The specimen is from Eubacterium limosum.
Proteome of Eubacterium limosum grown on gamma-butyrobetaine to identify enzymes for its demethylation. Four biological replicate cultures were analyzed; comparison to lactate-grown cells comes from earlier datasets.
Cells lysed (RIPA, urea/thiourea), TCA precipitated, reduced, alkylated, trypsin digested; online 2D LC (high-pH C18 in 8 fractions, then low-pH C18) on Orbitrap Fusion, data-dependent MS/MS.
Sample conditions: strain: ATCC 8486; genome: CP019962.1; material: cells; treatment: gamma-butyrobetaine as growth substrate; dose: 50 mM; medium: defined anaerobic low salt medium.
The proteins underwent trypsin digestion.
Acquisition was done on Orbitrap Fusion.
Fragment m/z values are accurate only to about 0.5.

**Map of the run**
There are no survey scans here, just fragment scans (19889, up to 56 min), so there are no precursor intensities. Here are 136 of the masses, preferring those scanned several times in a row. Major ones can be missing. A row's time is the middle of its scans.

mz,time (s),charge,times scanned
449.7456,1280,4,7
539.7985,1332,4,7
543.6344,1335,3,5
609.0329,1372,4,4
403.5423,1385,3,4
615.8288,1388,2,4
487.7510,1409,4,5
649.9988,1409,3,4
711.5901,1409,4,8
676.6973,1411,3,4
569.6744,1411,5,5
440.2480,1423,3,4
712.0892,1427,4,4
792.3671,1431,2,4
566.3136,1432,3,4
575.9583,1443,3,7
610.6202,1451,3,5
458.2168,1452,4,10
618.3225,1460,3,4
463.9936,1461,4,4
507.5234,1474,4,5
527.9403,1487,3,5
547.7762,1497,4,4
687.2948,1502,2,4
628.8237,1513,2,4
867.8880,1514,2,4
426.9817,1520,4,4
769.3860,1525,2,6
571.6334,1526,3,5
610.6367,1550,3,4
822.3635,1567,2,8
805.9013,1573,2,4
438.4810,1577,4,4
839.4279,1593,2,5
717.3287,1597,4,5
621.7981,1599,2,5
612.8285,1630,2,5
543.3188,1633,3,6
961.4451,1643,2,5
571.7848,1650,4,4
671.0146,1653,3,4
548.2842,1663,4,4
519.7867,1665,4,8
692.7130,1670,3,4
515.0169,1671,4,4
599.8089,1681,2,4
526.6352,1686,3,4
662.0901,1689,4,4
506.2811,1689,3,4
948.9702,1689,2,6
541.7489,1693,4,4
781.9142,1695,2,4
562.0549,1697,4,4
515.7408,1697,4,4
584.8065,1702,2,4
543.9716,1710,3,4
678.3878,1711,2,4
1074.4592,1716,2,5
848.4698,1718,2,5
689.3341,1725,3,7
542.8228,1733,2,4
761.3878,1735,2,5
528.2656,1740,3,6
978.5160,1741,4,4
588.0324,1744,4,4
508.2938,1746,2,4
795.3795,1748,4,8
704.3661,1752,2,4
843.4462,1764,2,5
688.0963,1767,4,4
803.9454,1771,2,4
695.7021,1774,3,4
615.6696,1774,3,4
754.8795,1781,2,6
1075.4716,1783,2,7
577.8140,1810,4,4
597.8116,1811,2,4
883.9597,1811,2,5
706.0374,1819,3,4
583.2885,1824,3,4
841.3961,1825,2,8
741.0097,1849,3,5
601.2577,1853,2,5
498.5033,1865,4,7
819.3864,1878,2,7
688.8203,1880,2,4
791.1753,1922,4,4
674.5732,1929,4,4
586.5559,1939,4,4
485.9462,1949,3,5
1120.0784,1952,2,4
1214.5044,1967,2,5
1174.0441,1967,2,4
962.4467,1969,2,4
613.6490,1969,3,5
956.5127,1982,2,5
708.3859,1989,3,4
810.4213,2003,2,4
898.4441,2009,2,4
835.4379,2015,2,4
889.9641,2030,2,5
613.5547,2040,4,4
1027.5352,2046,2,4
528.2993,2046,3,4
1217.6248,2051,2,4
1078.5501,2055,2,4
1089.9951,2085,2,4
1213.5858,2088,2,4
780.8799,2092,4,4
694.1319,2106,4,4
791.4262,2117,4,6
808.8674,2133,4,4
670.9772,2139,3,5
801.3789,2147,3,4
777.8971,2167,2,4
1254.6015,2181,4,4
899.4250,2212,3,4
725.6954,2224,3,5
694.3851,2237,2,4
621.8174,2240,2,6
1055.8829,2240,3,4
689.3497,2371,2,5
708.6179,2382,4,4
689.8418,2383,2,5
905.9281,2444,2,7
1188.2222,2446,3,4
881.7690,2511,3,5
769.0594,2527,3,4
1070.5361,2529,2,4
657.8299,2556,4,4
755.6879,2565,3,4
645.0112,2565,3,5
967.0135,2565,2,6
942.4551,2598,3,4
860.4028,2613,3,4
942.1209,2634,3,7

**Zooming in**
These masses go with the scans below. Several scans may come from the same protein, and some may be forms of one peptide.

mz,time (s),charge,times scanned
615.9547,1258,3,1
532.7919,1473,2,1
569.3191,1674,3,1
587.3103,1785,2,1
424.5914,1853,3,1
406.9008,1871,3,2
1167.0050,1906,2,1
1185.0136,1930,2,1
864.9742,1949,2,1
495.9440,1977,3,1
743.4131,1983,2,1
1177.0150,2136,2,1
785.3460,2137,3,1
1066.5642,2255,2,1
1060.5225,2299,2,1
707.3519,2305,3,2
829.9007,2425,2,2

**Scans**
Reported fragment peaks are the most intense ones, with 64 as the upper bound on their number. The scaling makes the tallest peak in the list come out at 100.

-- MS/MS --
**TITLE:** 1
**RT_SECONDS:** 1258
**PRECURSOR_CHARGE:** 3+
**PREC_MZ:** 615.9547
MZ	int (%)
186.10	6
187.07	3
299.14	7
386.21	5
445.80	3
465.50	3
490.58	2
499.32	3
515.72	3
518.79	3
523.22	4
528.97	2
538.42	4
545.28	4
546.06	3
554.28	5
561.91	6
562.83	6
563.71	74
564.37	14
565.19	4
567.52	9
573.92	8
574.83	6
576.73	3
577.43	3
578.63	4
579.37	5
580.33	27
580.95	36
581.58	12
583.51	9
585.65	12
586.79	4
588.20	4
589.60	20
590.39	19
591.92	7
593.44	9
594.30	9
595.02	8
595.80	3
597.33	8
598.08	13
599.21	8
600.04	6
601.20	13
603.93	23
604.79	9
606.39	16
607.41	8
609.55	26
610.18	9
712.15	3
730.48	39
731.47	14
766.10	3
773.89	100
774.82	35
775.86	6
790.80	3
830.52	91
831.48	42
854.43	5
Ions assigned: no assignments
Top candidate: unknown

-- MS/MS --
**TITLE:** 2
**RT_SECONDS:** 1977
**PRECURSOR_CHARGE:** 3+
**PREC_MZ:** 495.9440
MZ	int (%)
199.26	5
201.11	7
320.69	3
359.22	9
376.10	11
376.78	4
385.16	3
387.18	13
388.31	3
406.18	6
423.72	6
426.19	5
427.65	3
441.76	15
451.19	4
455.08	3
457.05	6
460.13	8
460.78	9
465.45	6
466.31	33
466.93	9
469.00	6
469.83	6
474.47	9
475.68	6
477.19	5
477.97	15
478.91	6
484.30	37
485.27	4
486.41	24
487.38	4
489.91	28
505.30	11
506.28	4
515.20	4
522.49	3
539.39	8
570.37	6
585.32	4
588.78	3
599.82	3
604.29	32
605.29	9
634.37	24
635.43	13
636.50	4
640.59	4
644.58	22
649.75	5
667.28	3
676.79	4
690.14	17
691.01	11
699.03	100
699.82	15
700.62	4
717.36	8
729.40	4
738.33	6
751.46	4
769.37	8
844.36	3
Ions assigned:
* 199.26 = b2
* 201.11 = y2-H2O
* 359.22 = y6++
* 423.72 = y7++
* 426.19 = b4
* 441.76 = b8++
* 474.47 = y8++
* 489.91 = parent-H2O+++
* 539.39 = b5
* 570.37 = b10++
* 604.29 = y5
* 605.29 = y5 M+1
* 634.37 = b11++
* 644.58 = y11++
* 690.14 = b12-H2O++
* 699.03 = b12++
* 717.36 = y6
* 769.37 = b7
Top candidate: VVNILTELKEQEA, 99%
From: NADH-quinone oxidoreductase subunit E (B2M23_10125, A0AAC9QUD2)

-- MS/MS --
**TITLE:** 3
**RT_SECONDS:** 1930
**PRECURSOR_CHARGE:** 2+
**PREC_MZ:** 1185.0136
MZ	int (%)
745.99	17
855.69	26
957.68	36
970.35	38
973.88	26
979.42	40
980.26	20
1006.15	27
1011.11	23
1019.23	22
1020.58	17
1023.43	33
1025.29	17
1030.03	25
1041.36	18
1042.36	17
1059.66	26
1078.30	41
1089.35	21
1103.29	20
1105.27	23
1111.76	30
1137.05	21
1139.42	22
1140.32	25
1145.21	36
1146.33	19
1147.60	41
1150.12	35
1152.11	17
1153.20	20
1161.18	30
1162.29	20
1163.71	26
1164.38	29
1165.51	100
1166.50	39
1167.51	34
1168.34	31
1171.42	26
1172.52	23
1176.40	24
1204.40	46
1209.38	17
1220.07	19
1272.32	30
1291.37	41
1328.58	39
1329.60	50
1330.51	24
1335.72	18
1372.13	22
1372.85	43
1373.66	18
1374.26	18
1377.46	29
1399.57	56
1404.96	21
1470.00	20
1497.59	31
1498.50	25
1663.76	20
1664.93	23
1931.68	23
Ions assigned:
* 970.35 = b8
* 979.42 = y8
* 980.26 = y8 M+1
* 1023.43 = b9-H2O
* 1041.36 = b9
* 1078.30 = y9
* 1165.51 = y10
* 1166.50 = y10 M+1
* 1204.40 = b10
* 1291.37 = b11
* 1328.58 = y11
* 1399.57 = y12
* 1663.76 = y14
* 1664.93 = y14 M+1
Top candidate: DQADFETYAYSVQDEM[Oxidation]IAEK, 90%
From: Uncharacterized protein (B2M23_11395, A0AAC9QUM9)

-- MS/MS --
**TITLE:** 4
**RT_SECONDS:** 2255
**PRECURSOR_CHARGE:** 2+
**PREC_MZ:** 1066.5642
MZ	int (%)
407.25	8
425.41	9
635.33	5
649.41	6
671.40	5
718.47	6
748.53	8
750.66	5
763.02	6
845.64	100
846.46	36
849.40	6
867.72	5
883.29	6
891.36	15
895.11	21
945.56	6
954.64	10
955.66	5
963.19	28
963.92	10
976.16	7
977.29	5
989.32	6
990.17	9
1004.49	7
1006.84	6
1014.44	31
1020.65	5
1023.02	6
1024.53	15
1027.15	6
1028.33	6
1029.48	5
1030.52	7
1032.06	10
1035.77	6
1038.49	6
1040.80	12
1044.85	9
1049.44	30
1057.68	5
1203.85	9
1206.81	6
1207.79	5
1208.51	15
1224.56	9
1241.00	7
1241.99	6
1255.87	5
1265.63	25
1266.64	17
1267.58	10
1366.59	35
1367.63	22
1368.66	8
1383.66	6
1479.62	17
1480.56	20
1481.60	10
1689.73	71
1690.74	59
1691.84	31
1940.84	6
Ions assigned:
* 635.33 = b6-H2O
* 748.53 = b7-H2O
* 845.64 = y15++
* 849.40 = b8-H2O
* 891.36 = y7
* 895.11 = y16++
* 945.56 = y17++
* 1004.49 = y8
* 1057.68 = parent-H2O++
* 1208.51 = y10
* 1265.63 = y11
* 1266.64 = y11 M+1
* 1366.59 = y12
* 1367.63 = y12 M+1
* 1479.62 = y13
* 1689.73 = y15
* 1690.74 = y15 M+1
Top candidate: ELTVPIITGGFIETEEEVR, 99%
From: Antiterminator (B2M23_13995, A0AAC9QVP4)

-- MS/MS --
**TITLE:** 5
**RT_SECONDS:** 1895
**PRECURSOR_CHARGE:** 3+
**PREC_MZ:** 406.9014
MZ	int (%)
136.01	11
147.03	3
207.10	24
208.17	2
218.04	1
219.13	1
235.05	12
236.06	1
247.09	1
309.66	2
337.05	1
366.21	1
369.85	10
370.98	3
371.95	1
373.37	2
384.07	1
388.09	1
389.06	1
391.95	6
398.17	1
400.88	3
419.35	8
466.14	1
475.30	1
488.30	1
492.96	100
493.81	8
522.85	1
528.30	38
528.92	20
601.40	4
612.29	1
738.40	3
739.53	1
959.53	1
Ions assigned:
* 136.01 = Y immonium
* 147.03 = y1
* 207.10 = a2
* 235.05 = b2
* 309.66 = b5++
* 369.85 = y6++
* 400.88 = parent-H2O+++
* 419.35 = y7++
* 492.96 = y8++
* 528.30 = y9++
* 601.40 = y5
* 738.40 = y6
* 739.53 = y6 M+1
Top candidate: YAFVHLDLIK, 99%
From: Antiterminator (B2M23_13995, A0AAC9QVP4)

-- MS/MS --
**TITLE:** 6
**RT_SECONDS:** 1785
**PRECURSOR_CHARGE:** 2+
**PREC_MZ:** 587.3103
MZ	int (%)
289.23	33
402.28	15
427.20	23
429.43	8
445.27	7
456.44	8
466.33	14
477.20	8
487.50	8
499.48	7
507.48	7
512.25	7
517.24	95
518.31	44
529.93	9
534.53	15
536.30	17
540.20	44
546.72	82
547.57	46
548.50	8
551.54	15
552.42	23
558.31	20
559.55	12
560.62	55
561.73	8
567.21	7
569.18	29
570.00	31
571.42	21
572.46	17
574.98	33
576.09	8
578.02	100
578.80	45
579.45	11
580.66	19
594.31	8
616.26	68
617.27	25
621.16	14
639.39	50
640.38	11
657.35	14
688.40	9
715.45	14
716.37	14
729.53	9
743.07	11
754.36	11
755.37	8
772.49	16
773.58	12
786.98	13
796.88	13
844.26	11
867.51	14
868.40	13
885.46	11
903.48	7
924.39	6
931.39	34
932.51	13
Ions assigned:
* 289.23 = y2
* 402.28 = y3
* 427.20 = b4-H2O
* 445.27 = b4
* 466.33 = y8++
* 517.24 = y4
* 518.31 = y4 M+1
* 540.20 = b5-H2O
* 558.31 = b5
* 578.02 = parent-H2O++
* 616.26 = y5
* 617.27 = y5 M+1
* 639.39 = b6-H2O
* 640.38 = b6-H2O M+1
* 657.35 = b6
* 729.53 = y6
* 754.36 = b7-H2O
* 772.49 = b7
* 844.26 = y7
* 867.51 = b8-H2O
* 885.46 = b8
* 931.39 = y8
* 932.51 = y8 M+1
Top candidate: ELSDLVDINR, 99%
From: TetR/AcrR family transcriptional regulator C-terminal domain-containing protein (PTZ04_10835, A0ABT5UP70)

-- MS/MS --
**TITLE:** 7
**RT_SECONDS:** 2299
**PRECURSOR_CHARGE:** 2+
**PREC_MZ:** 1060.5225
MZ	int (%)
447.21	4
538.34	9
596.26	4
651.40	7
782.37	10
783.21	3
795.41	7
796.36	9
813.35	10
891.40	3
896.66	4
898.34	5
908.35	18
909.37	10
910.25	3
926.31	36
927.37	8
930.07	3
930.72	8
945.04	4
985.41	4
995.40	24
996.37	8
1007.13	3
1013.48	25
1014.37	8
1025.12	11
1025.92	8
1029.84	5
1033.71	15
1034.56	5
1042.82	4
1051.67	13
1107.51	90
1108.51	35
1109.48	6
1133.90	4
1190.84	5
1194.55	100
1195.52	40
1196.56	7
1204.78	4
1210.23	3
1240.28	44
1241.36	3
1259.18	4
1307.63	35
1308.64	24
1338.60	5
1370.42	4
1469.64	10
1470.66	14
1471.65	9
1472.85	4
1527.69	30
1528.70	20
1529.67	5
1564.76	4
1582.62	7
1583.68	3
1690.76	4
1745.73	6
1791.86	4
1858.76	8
Ions assigned:
* 538.34 = y4
* 651.40 = y5
* 782.37 = y6
* 783.21 = y6 M+1
* 795.41 = b7-H2O
* 796.36 = b7-NH3
* 813.35 = b7
* 898.34 = a8
* 908.35 = b8-H2O
* 926.31 = b8
* 927.37 = b8 M+1
* 985.41 = a9
* 995.40 = b9-H2O
* 1013.48 = b9
* 1014.37 = b9 M+1
* 1025.12 = y17++
* 1051.67 = parent-H2O++
* 1107.51 = y9
* 1108.51 = y9 M+1
* 1194.55 = y10
* 1195.52 = y10 M+1
* 1307.63 = y11
* 1308.64 = y11 M+1
* 1338.60 = b12
* 1469.64 = b13
* 1470.66 = y12
* 1471.65 = y12 M+1
* 1527.69 = y13
* 1528.70 = y13 M+1
* 1564.76 = b14-H2O
* 1582.62 = b14
* 1583.68 = b14 M+1
* 1690.76 = y14
* 1745.73 = b15
* 1791.86 = y15
* 1858.76 = b16
Top candidate: AQETYGYLSPDLMLYISR, 99%
From: NADH-quinone oxidoreductase subunit E (B2M23_10125, A0AAC9QUD2)

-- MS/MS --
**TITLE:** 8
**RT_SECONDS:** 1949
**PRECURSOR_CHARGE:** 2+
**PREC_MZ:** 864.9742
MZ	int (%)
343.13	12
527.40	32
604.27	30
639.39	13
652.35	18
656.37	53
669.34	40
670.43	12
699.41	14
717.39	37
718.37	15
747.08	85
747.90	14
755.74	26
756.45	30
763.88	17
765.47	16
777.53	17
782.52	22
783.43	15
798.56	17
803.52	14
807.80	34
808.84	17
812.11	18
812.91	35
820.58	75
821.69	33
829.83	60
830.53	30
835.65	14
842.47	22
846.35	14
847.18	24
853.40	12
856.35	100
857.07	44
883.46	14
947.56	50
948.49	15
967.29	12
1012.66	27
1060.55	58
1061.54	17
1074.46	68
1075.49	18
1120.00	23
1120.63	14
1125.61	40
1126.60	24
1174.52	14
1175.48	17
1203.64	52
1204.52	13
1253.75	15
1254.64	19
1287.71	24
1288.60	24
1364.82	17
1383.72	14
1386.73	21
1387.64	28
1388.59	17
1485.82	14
Relative to scan 2, the neutral mass is about 243.12 Da heavier. Shared peaks include scan 2's y5 and y6. Moved by the same mass, divided by the ion's charge: that scan's b4 to 669.34 (b6 here), b5 to 782.52 (b7 here), b7 to 1012.66 (b9 here), b12++ to 820.58 (b14++ here).
Ions assigned:
* 343.13 = b3
* 604.27 = y5
* 652.35 = b6-NH3
* 669.34 = b6
* 670.43 = b6 M+1
* 699.41 = y6-H2O
* 717.39 = y6
* 718.37 = y6 M+1
* 765.47 = b7-NH3
* 782.52 = b7
* 807.80 = y14++
* 820.58 = b14++
* 846.35 = y7
* 856.35 = parent-H2O++
* 883.46 = b8
* 947.56 = y8
* 948.49 = y8 M+1
* 1012.66 = b9
* 1060.55 = y9
* 1061.54 = y9 M+1
* 1125.61 = b10
* 1126.60 = b10 M+1
* 1253.75 = b11
* 1287.71 = y11
* 1288.60 = y11 M+1
* 1364.82 = b12-H2O
* 1386.73 = y12
* 1485.82 = y13
Top candidate: DKVVNILTELKEQEA, 99%
From: NADH-quinone oxidoreductase subunit E (B2M23_10125, A0AAC9QUD2)

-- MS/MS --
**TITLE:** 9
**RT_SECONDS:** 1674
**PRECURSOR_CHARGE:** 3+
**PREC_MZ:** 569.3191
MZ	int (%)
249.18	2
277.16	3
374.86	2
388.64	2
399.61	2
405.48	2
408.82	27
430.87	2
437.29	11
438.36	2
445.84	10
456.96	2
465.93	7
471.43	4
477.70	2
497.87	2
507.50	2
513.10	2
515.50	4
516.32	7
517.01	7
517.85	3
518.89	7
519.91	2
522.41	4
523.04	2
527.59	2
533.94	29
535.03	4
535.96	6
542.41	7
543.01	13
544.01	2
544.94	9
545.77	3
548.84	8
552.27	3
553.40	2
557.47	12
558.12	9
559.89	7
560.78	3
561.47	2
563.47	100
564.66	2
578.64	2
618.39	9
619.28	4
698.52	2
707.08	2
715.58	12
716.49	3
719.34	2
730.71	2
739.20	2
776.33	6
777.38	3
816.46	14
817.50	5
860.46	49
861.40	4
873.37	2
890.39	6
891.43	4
Ions assigned:
* 277.16 = b2
* 408.82 = y8++
* 445.84 = b7++
* 522.41 = y10++
* 544.94 = b9++
* 563.47 = parent-H2O+++
* 618.39 = y6
* 619.28 = y6 M+1
* 715.58 = y13++
* 719.34 = y7
* 776.33 = b6
* 777.38 = b6 M+1
* 816.46 = y8
* 817.50 = y8 M+1
* 890.39 = b7
Top candidate: YLKEEINPTGIISTK, 99%
From: Antiterminator (B2M23_13995, A0AAC9QVP4)

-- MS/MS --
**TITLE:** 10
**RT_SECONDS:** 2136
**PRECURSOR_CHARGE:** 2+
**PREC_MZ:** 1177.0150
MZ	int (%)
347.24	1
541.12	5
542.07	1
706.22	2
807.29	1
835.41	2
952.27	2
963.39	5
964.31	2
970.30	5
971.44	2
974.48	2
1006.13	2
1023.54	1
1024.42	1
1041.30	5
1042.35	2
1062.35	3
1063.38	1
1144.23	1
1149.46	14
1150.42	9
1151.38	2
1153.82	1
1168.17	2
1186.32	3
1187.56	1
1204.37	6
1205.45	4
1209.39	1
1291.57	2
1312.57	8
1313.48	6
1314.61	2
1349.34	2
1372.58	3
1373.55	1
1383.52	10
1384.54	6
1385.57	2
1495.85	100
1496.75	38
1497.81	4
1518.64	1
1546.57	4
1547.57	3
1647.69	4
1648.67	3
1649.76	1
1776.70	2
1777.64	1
Against scan 3, this peptide measures about 16.00 Da lighter. Recurring here: that scan's b8, b9 and b10. Shifted by that mass: scan 3's y8 to 963.39, y9 to 1062.35, y10 to 1149.46, y11 to 1312.57, y12 to 1383.52.
Ions assigned:
* 706.22 = b6
* 952.27 = b8-H2O
* 963.39 = y8
* 964.31 = y8 M+1
* 970.30 = b8
* 971.44 = b8 M+1
* 1041.30 = b9
* 1042.35 = b9 M+1
* 1062.35 = y9
* 1063.38 = y9 M+1
* 1149.46 = y10
* 1150.42 = y10 M+1
* 1186.32 = b10-H2O
* 1204.37 = b10
* 1205.45 = b10 M+1
* 1312.57 = y11
* 1313.48 = y11 M+1
* 1372.58 = b12-H2O
* 1383.52 = y12
* 1384.54 = y12 M+1
* 1518.64 = b13
* 1546.57 = y13
* 1547.57 = y13 M+1
* 1647.69 = y14
* 1648.67 = y14 M+1
Top candidate: DQADFETYAYSVQDEMIAEK, 99%
From: Uncharacterized protein (B2M23_11395, A0AAC9QUM9)

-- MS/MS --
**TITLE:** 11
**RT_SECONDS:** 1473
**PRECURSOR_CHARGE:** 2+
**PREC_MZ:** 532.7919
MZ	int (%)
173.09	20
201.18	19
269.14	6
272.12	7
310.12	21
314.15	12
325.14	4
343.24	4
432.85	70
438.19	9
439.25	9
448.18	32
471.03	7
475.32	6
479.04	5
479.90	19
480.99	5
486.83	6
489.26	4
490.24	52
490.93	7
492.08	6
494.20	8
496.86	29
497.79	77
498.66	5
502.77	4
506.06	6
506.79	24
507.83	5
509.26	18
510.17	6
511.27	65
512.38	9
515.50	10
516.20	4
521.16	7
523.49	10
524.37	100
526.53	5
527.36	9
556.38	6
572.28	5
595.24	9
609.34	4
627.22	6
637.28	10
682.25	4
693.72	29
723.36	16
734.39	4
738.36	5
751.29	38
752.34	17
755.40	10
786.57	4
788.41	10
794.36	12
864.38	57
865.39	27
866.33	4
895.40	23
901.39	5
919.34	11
Ions assigned:
* 173.09 = a2
* 201.18 = b2
* 310.12 = y2
* 314.15 = b3
* 432.85 = y7++
* 438.19 = y3
* 489.26 = y8++
* 509.26 = y4
* 510.17 = y4 M+1
* 556.38 = b5
* 609.34 = b6-H2O
* 627.22 = b6
* 637.28 = y5
* 734.39 = y6-NH3
* 738.36 = b7-NH3
* 751.29 = y6
* 752.34 = y6 M+1
* 755.40 = b7
* 864.38 = y7
* 865.39 = y7 M+1
* 901.39 = b8-NH3
Top candidate: SILNQAQYK, 99%
From: Uncharacterized protein (B2M23_11395, A0AAC9QUM9)

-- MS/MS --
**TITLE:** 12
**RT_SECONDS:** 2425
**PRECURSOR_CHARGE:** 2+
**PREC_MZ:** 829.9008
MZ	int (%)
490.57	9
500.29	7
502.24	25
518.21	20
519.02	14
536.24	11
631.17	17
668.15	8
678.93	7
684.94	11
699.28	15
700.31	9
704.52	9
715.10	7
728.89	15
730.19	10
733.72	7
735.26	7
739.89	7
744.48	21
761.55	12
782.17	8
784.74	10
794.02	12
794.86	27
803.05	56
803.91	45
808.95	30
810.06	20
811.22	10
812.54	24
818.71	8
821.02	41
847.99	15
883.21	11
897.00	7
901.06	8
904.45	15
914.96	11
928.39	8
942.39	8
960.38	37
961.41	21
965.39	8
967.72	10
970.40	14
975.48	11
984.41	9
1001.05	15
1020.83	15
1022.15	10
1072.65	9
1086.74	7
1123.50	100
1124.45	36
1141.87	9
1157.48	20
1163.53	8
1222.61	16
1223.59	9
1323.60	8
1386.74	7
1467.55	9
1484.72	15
Ions assigned: no assignments
Top candidate: not identified

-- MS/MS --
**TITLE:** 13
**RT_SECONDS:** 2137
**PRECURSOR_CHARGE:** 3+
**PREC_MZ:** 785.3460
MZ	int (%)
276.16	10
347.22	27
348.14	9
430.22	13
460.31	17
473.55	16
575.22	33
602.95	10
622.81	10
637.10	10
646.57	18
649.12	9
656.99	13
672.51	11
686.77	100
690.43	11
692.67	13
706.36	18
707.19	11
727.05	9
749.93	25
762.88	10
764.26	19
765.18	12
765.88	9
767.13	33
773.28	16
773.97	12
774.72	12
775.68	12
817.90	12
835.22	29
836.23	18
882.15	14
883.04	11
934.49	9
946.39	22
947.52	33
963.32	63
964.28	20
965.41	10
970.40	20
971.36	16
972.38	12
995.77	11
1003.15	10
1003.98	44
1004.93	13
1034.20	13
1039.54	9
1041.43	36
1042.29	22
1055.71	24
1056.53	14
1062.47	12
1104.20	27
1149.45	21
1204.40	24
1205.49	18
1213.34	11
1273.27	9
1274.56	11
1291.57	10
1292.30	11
Ions assigned:
* 276.16 = y2
* 347.22 = y3
* 430.22 = b4
* 460.31 = y4
* 575.22 = y10++
* 602.95 = b10++
* 646.57 = b11++
* 656.99 = y11++
* 686.77 = b12-H2O++
* 692.67 = y12++
* 706.36 = b6
* 707.19 = b6 M+1
* 773.97 = y13++
* 835.22 = y7
* 836.23 = y7 M+1
* 882.15 = b15++
* 946.39 = y8-NH3
* 947.52 = b16++
* 963.32 = y8
* 964.28 = y8 M+1
* 970.40 = b8
* 971.36 = b8 M+1
* 1003.98 = b17++
* 1039.54 = b18++
* 1041.43 = b9
* 1042.29 = b9 M+1
* 1055.71 = y18++
* 1062.47 = y9
* 1104.20 = b19++
* 1149.45 = y10
* 1204.40 = b10
* 1205.49 = b10 M+1
* 1291.57 = b11
Top candidate: DQADFETYAYSVQDEMIAEK at M+1, 99%
From: Uncharacterized protein (B2M23_11395, A0AAC9QUM9)

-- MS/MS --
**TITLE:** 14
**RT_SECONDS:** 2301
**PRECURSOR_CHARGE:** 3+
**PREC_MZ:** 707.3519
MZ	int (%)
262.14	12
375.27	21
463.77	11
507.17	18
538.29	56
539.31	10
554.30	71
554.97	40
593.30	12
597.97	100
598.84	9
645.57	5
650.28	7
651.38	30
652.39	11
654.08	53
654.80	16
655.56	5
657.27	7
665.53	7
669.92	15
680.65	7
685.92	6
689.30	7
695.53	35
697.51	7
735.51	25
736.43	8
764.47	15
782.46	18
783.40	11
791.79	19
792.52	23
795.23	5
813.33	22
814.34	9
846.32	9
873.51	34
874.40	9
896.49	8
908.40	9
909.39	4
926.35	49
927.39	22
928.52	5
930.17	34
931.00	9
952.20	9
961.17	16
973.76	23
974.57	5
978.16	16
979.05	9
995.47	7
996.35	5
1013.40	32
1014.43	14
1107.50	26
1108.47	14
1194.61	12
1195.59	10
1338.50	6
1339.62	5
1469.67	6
Same neutral mass as scan 7, in a different charge state and at about the same time. The peaks in common include scan 7's b9, b12, b13, y4, y5, y6, y9 and y10.
Ions assigned:
* 262.14 = y2
* 375.27 = y3
* 463.77 = b8++
* 507.17 = b9++
* 538.29 = y4
* 539.31 = y4 M+1
* 554.30 = y9++
* 593.30 = b5
* 597.97 = y10++
* 645.57 = y11-H2O++
* 650.28 = b6
* 651.38 = y5
* 652.39 = y5 M+1
* 654.08 = y11++
* 669.92 = b12++
* 735.51 = b13++
* 764.47 = y13++ or y6-H2O
* 782.46 = y6
* 783.40 = y6 M+1
* 791.79 = b14++
* 795.23 = b7-H2O
* 813.33 = b7
* 814.34 = b7 M+1
* 846.32 = y14++
* 873.51 = b15++
* 896.49 = y15++
* 908.40 = b8-H2O
* 926.35 = b8
* 927.39 = b8 M+1
* 930.17 = b16++
* 952.20 = y16-H2O++
* 961.17 = y16++
* 973.76 = b17++
* 995.47 = b9-H2O
* 996.35 = b9-H2O M+1
* 1013.40 = b9
* 1014.43 = b9 M+1
* 1107.50 = y9
* 1108.47 = y9 M+1
* 1194.61 = y10
* 1195.59 = y10 M+1
* 1338.50 = b12
* 1339.62 = b12 M+1
* 1469.67 = b13
Top candidate: AQETYGYLSPDLMLYISR, 99%
From: NADH-quinone oxidoreductase subunit E (B2M23_10125, A0AAC9QUD2)

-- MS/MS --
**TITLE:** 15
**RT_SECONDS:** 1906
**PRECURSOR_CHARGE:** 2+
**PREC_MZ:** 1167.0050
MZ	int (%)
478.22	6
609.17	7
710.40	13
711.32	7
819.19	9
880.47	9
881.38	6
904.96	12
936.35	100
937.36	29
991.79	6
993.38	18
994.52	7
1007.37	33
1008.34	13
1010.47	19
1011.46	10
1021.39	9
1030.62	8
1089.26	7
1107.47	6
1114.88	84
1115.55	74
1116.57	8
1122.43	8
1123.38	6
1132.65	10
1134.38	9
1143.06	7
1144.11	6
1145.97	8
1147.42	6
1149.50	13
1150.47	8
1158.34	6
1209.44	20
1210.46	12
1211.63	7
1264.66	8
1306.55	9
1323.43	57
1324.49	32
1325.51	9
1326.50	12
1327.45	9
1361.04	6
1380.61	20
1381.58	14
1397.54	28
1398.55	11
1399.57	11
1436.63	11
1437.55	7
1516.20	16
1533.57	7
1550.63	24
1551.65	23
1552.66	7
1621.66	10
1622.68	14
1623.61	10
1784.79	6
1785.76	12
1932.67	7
Ions assigned:
* 478.22 = y4
* 609.17 = y5
* 710.40 = y6
* 711.32 = y6 M+1
* 880.47 = b7-NH3
* 881.38 = b7-NH3 M+1
* 936.35 = y8
* 937.36 = y8 M+1
* 993.38 = b8-NH3
* 994.52 = b8-NH3 M+1
* 1007.37 = y9
* 1008.34 = y9 M+1
* 1010.47 = b8
* 1011.46 = b8 M+1
* 1021.39 = y18-H2O++
* 1030.62 = y18++
* 1107.47 = b9-NH3
* 1122.43 = y10
* 1123.38 = y10 M+1
* 1209.44 = y11
* 1210.46 = y11 M+1
* 1306.55 = y12-NH3
* 1323.43 = y12
* 1324.49 = y12 M+1
* 1326.50 = b11
* 1327.45 = b11 M+1
* 1380.61 = b12-NH3
* 1381.58 = b12-NH3 M+1
* 1397.54 = b12
* 1398.55 = b12 M+1
* 1436.63 = y13
* 1437.55 = y13 M+1
* 1533.57 = y14-NH3
* 1550.63 = y14
* 1551.65 = y14 M+1
* 1621.66 = y15
* 1784.79 = y16
Top candidate: IC[Carbamidomethyl]QFYANINSDAPETMDMGR, 99%
From: Uncharacterized protein (B2M23_11395, A0AAC9QUM9)

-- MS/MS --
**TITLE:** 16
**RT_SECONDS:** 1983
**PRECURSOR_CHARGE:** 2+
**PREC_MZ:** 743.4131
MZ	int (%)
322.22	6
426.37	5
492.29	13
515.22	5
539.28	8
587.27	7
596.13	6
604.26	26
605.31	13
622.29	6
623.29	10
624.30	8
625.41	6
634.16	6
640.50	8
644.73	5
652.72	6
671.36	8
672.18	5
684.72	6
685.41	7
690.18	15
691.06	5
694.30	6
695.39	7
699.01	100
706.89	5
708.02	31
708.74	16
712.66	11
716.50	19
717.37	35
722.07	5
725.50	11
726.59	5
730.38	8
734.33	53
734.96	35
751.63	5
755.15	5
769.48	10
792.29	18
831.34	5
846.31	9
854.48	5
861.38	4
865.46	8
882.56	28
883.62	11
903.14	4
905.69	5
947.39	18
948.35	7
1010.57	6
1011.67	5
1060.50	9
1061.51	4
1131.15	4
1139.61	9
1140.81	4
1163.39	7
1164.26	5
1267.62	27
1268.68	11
Same neutral mass as scan 2, in a different charge state and at about the same time. The peaks in common include scan 2's b5, b7, b12++, y5 and y6.
Ions assigned:
* 539.28 = b5
* 604.26 = y5
* 605.31 = y5 M+1
* 622.29 = b6-H2O
* 623.29 = b6-NH3
* 640.50 = b6
* 699.01 = b12++
* 717.37 = y6
* 734.33 = parent-H2O++
* 769.48 = b7
* 846.31 = y7
* 854.48 = a8
* 865.46 = b8-NH3
* 882.56 = b8
* 883.62 = b8 M+1
* 947.39 = y8
* 948.35 = y8 M+1
* 1010.57 = b9
* 1060.50 = y9
* 1061.51 = y9 M+1
* 1139.61 = b10
* 1267.62 = b11
* 1268.68 = b11 M+1
Top candidate: VVNILTELKEQEA, 99%
From: NADH-quinone oxidoreductase subunit E (B2M23_10125, A0AAC9QUD2)

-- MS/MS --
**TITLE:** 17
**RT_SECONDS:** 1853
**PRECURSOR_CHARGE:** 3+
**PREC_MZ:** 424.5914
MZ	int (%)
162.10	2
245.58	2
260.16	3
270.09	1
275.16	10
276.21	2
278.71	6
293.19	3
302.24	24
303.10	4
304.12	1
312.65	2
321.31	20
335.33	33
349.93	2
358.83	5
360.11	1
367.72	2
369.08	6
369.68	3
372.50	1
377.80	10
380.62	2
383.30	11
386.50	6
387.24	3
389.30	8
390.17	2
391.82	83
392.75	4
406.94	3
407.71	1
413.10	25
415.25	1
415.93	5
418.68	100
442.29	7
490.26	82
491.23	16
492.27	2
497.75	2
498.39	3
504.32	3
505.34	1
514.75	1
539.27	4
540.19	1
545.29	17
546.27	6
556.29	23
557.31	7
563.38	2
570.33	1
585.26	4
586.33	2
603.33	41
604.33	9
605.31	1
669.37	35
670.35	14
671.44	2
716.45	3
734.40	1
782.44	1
Compared with scan 8, the neutral mass is about 457.18 Da lighter. Recurring here: that scan's b6 and b7. Shifted by that mass: that scan's y6 to 260.16 (y2 here), y7 to 389.30 (y3 here), y8 to 490.26 (y4 here), y9 to 603.33 (y5 here).
Ions assigned:
* 260.16 = y2
* 278.71 = b5++
* 302.24 = y5++
* 335.33 = b6++
* 358.83 = y6++
* 389.30 = y3
* 390.17 = y3 M+1
* 391.82 = b7++
* 415.93 = y7++
* 418.68 = parent-H2O+++
* 490.26 = y4
* 491.23 = y4 M+1
* 539.27 = b5-NH3
* 540.19 = b5-NH3 M+1
* 556.29 = b5
* 557.31 = b5 M+1
* 603.33 = y5
* 604.33 = y5 M+1
* 669.37 = b6
* 670.35 = b6 M+1
* 716.45 = y6
* 782.44 = b7
Top candidate: DKVVNILTELK, 99%
From: NADH-quinone oxidoreductase subunit E (B2M23_10125, A0AAC9QUD2)

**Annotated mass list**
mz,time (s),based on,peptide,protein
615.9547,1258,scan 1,unknown,-
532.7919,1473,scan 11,SILNQAQYK,Uncharacterized protein (A0AAC9QUM9)
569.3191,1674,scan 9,YLKEEINPTGIISTK,Antiterminator (A0AAC9QVP4)
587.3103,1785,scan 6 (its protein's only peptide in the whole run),ELSDLVDINR,TetR/AcrR family transcriptional regulator C-terminal domain-containing protein (A0ABT5UP70) (rests on one peptide)
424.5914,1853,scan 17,DKVVNILTELK,NADH-quinone oxidoreductase subunit E (A0AAC9QUD2)
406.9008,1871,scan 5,YAFVHLDLIK,Antiterminator (A0AAC9QVP4)
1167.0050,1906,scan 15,IC[Carbamidomethyl]QFYANINSDAPETMDMGR,Uncharacterized protein (A0AAC9QUM9)
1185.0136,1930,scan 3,DQADFETYAYSVQDEM[Oxidation]IAEK,Uncharacterized protein (A0AAC9QUM9)
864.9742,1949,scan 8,DKVVNILTELKEQEA,NADH-quinone oxidoreductase subunit E (A0AAC9QUD2)
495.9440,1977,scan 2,VVNILTELKEQEA,NADH-quinone oxidoreductase subunit E (A0AAC9QUD2)
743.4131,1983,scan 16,VVNILTELKEQEA,NADH-quinone oxidoreductase subunit E (A0AAC9QUD2)
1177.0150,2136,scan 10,DQADFETYAYSVQDEMIAEK,Uncharacterized protein (A0AAC9QUM9)
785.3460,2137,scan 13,DQADFETYAYSVQDEMIAEK at M+1,Uncharacterized protein (A0AAC9QUM9)
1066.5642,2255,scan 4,ELTVPIITGGFIETEEEVR,Antiterminator (A0AAC9QVP4)
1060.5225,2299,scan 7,AQETYGYLSPDLMLYISR,NADH-quinone oxidoreductase subunit E (A0AAC9QUD2)
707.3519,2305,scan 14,AQETYGYLSPDLMLYISR,NADH-quinone oxidoreductase subunit E (A0AAC9QUD2)
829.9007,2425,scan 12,unknown,-

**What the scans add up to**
- Scans 2, 7, 8, 14, 16 and 17: 4 peptides of NADH-quinone oxidoreductase subunit E (B2M23_10125, A0AAC9QUD2). These scans cover residues 45-62 and 158-172 of its 172 residues.
- Scans 3, 10, 11, 13 and 15: 3 peptides of Uncharacterized protein (B2M23_11395, A0AAC9QUM9). These scans cover residues 22-50 and 59-78 of its 86 residues.
- Scans 4, 5 and 9: 3 peptides of Antiterminator (B2M23_13995, A0AAC9QVP4). These scans cover residues 59-68, 79-93 and 151-169 of its 210 residues.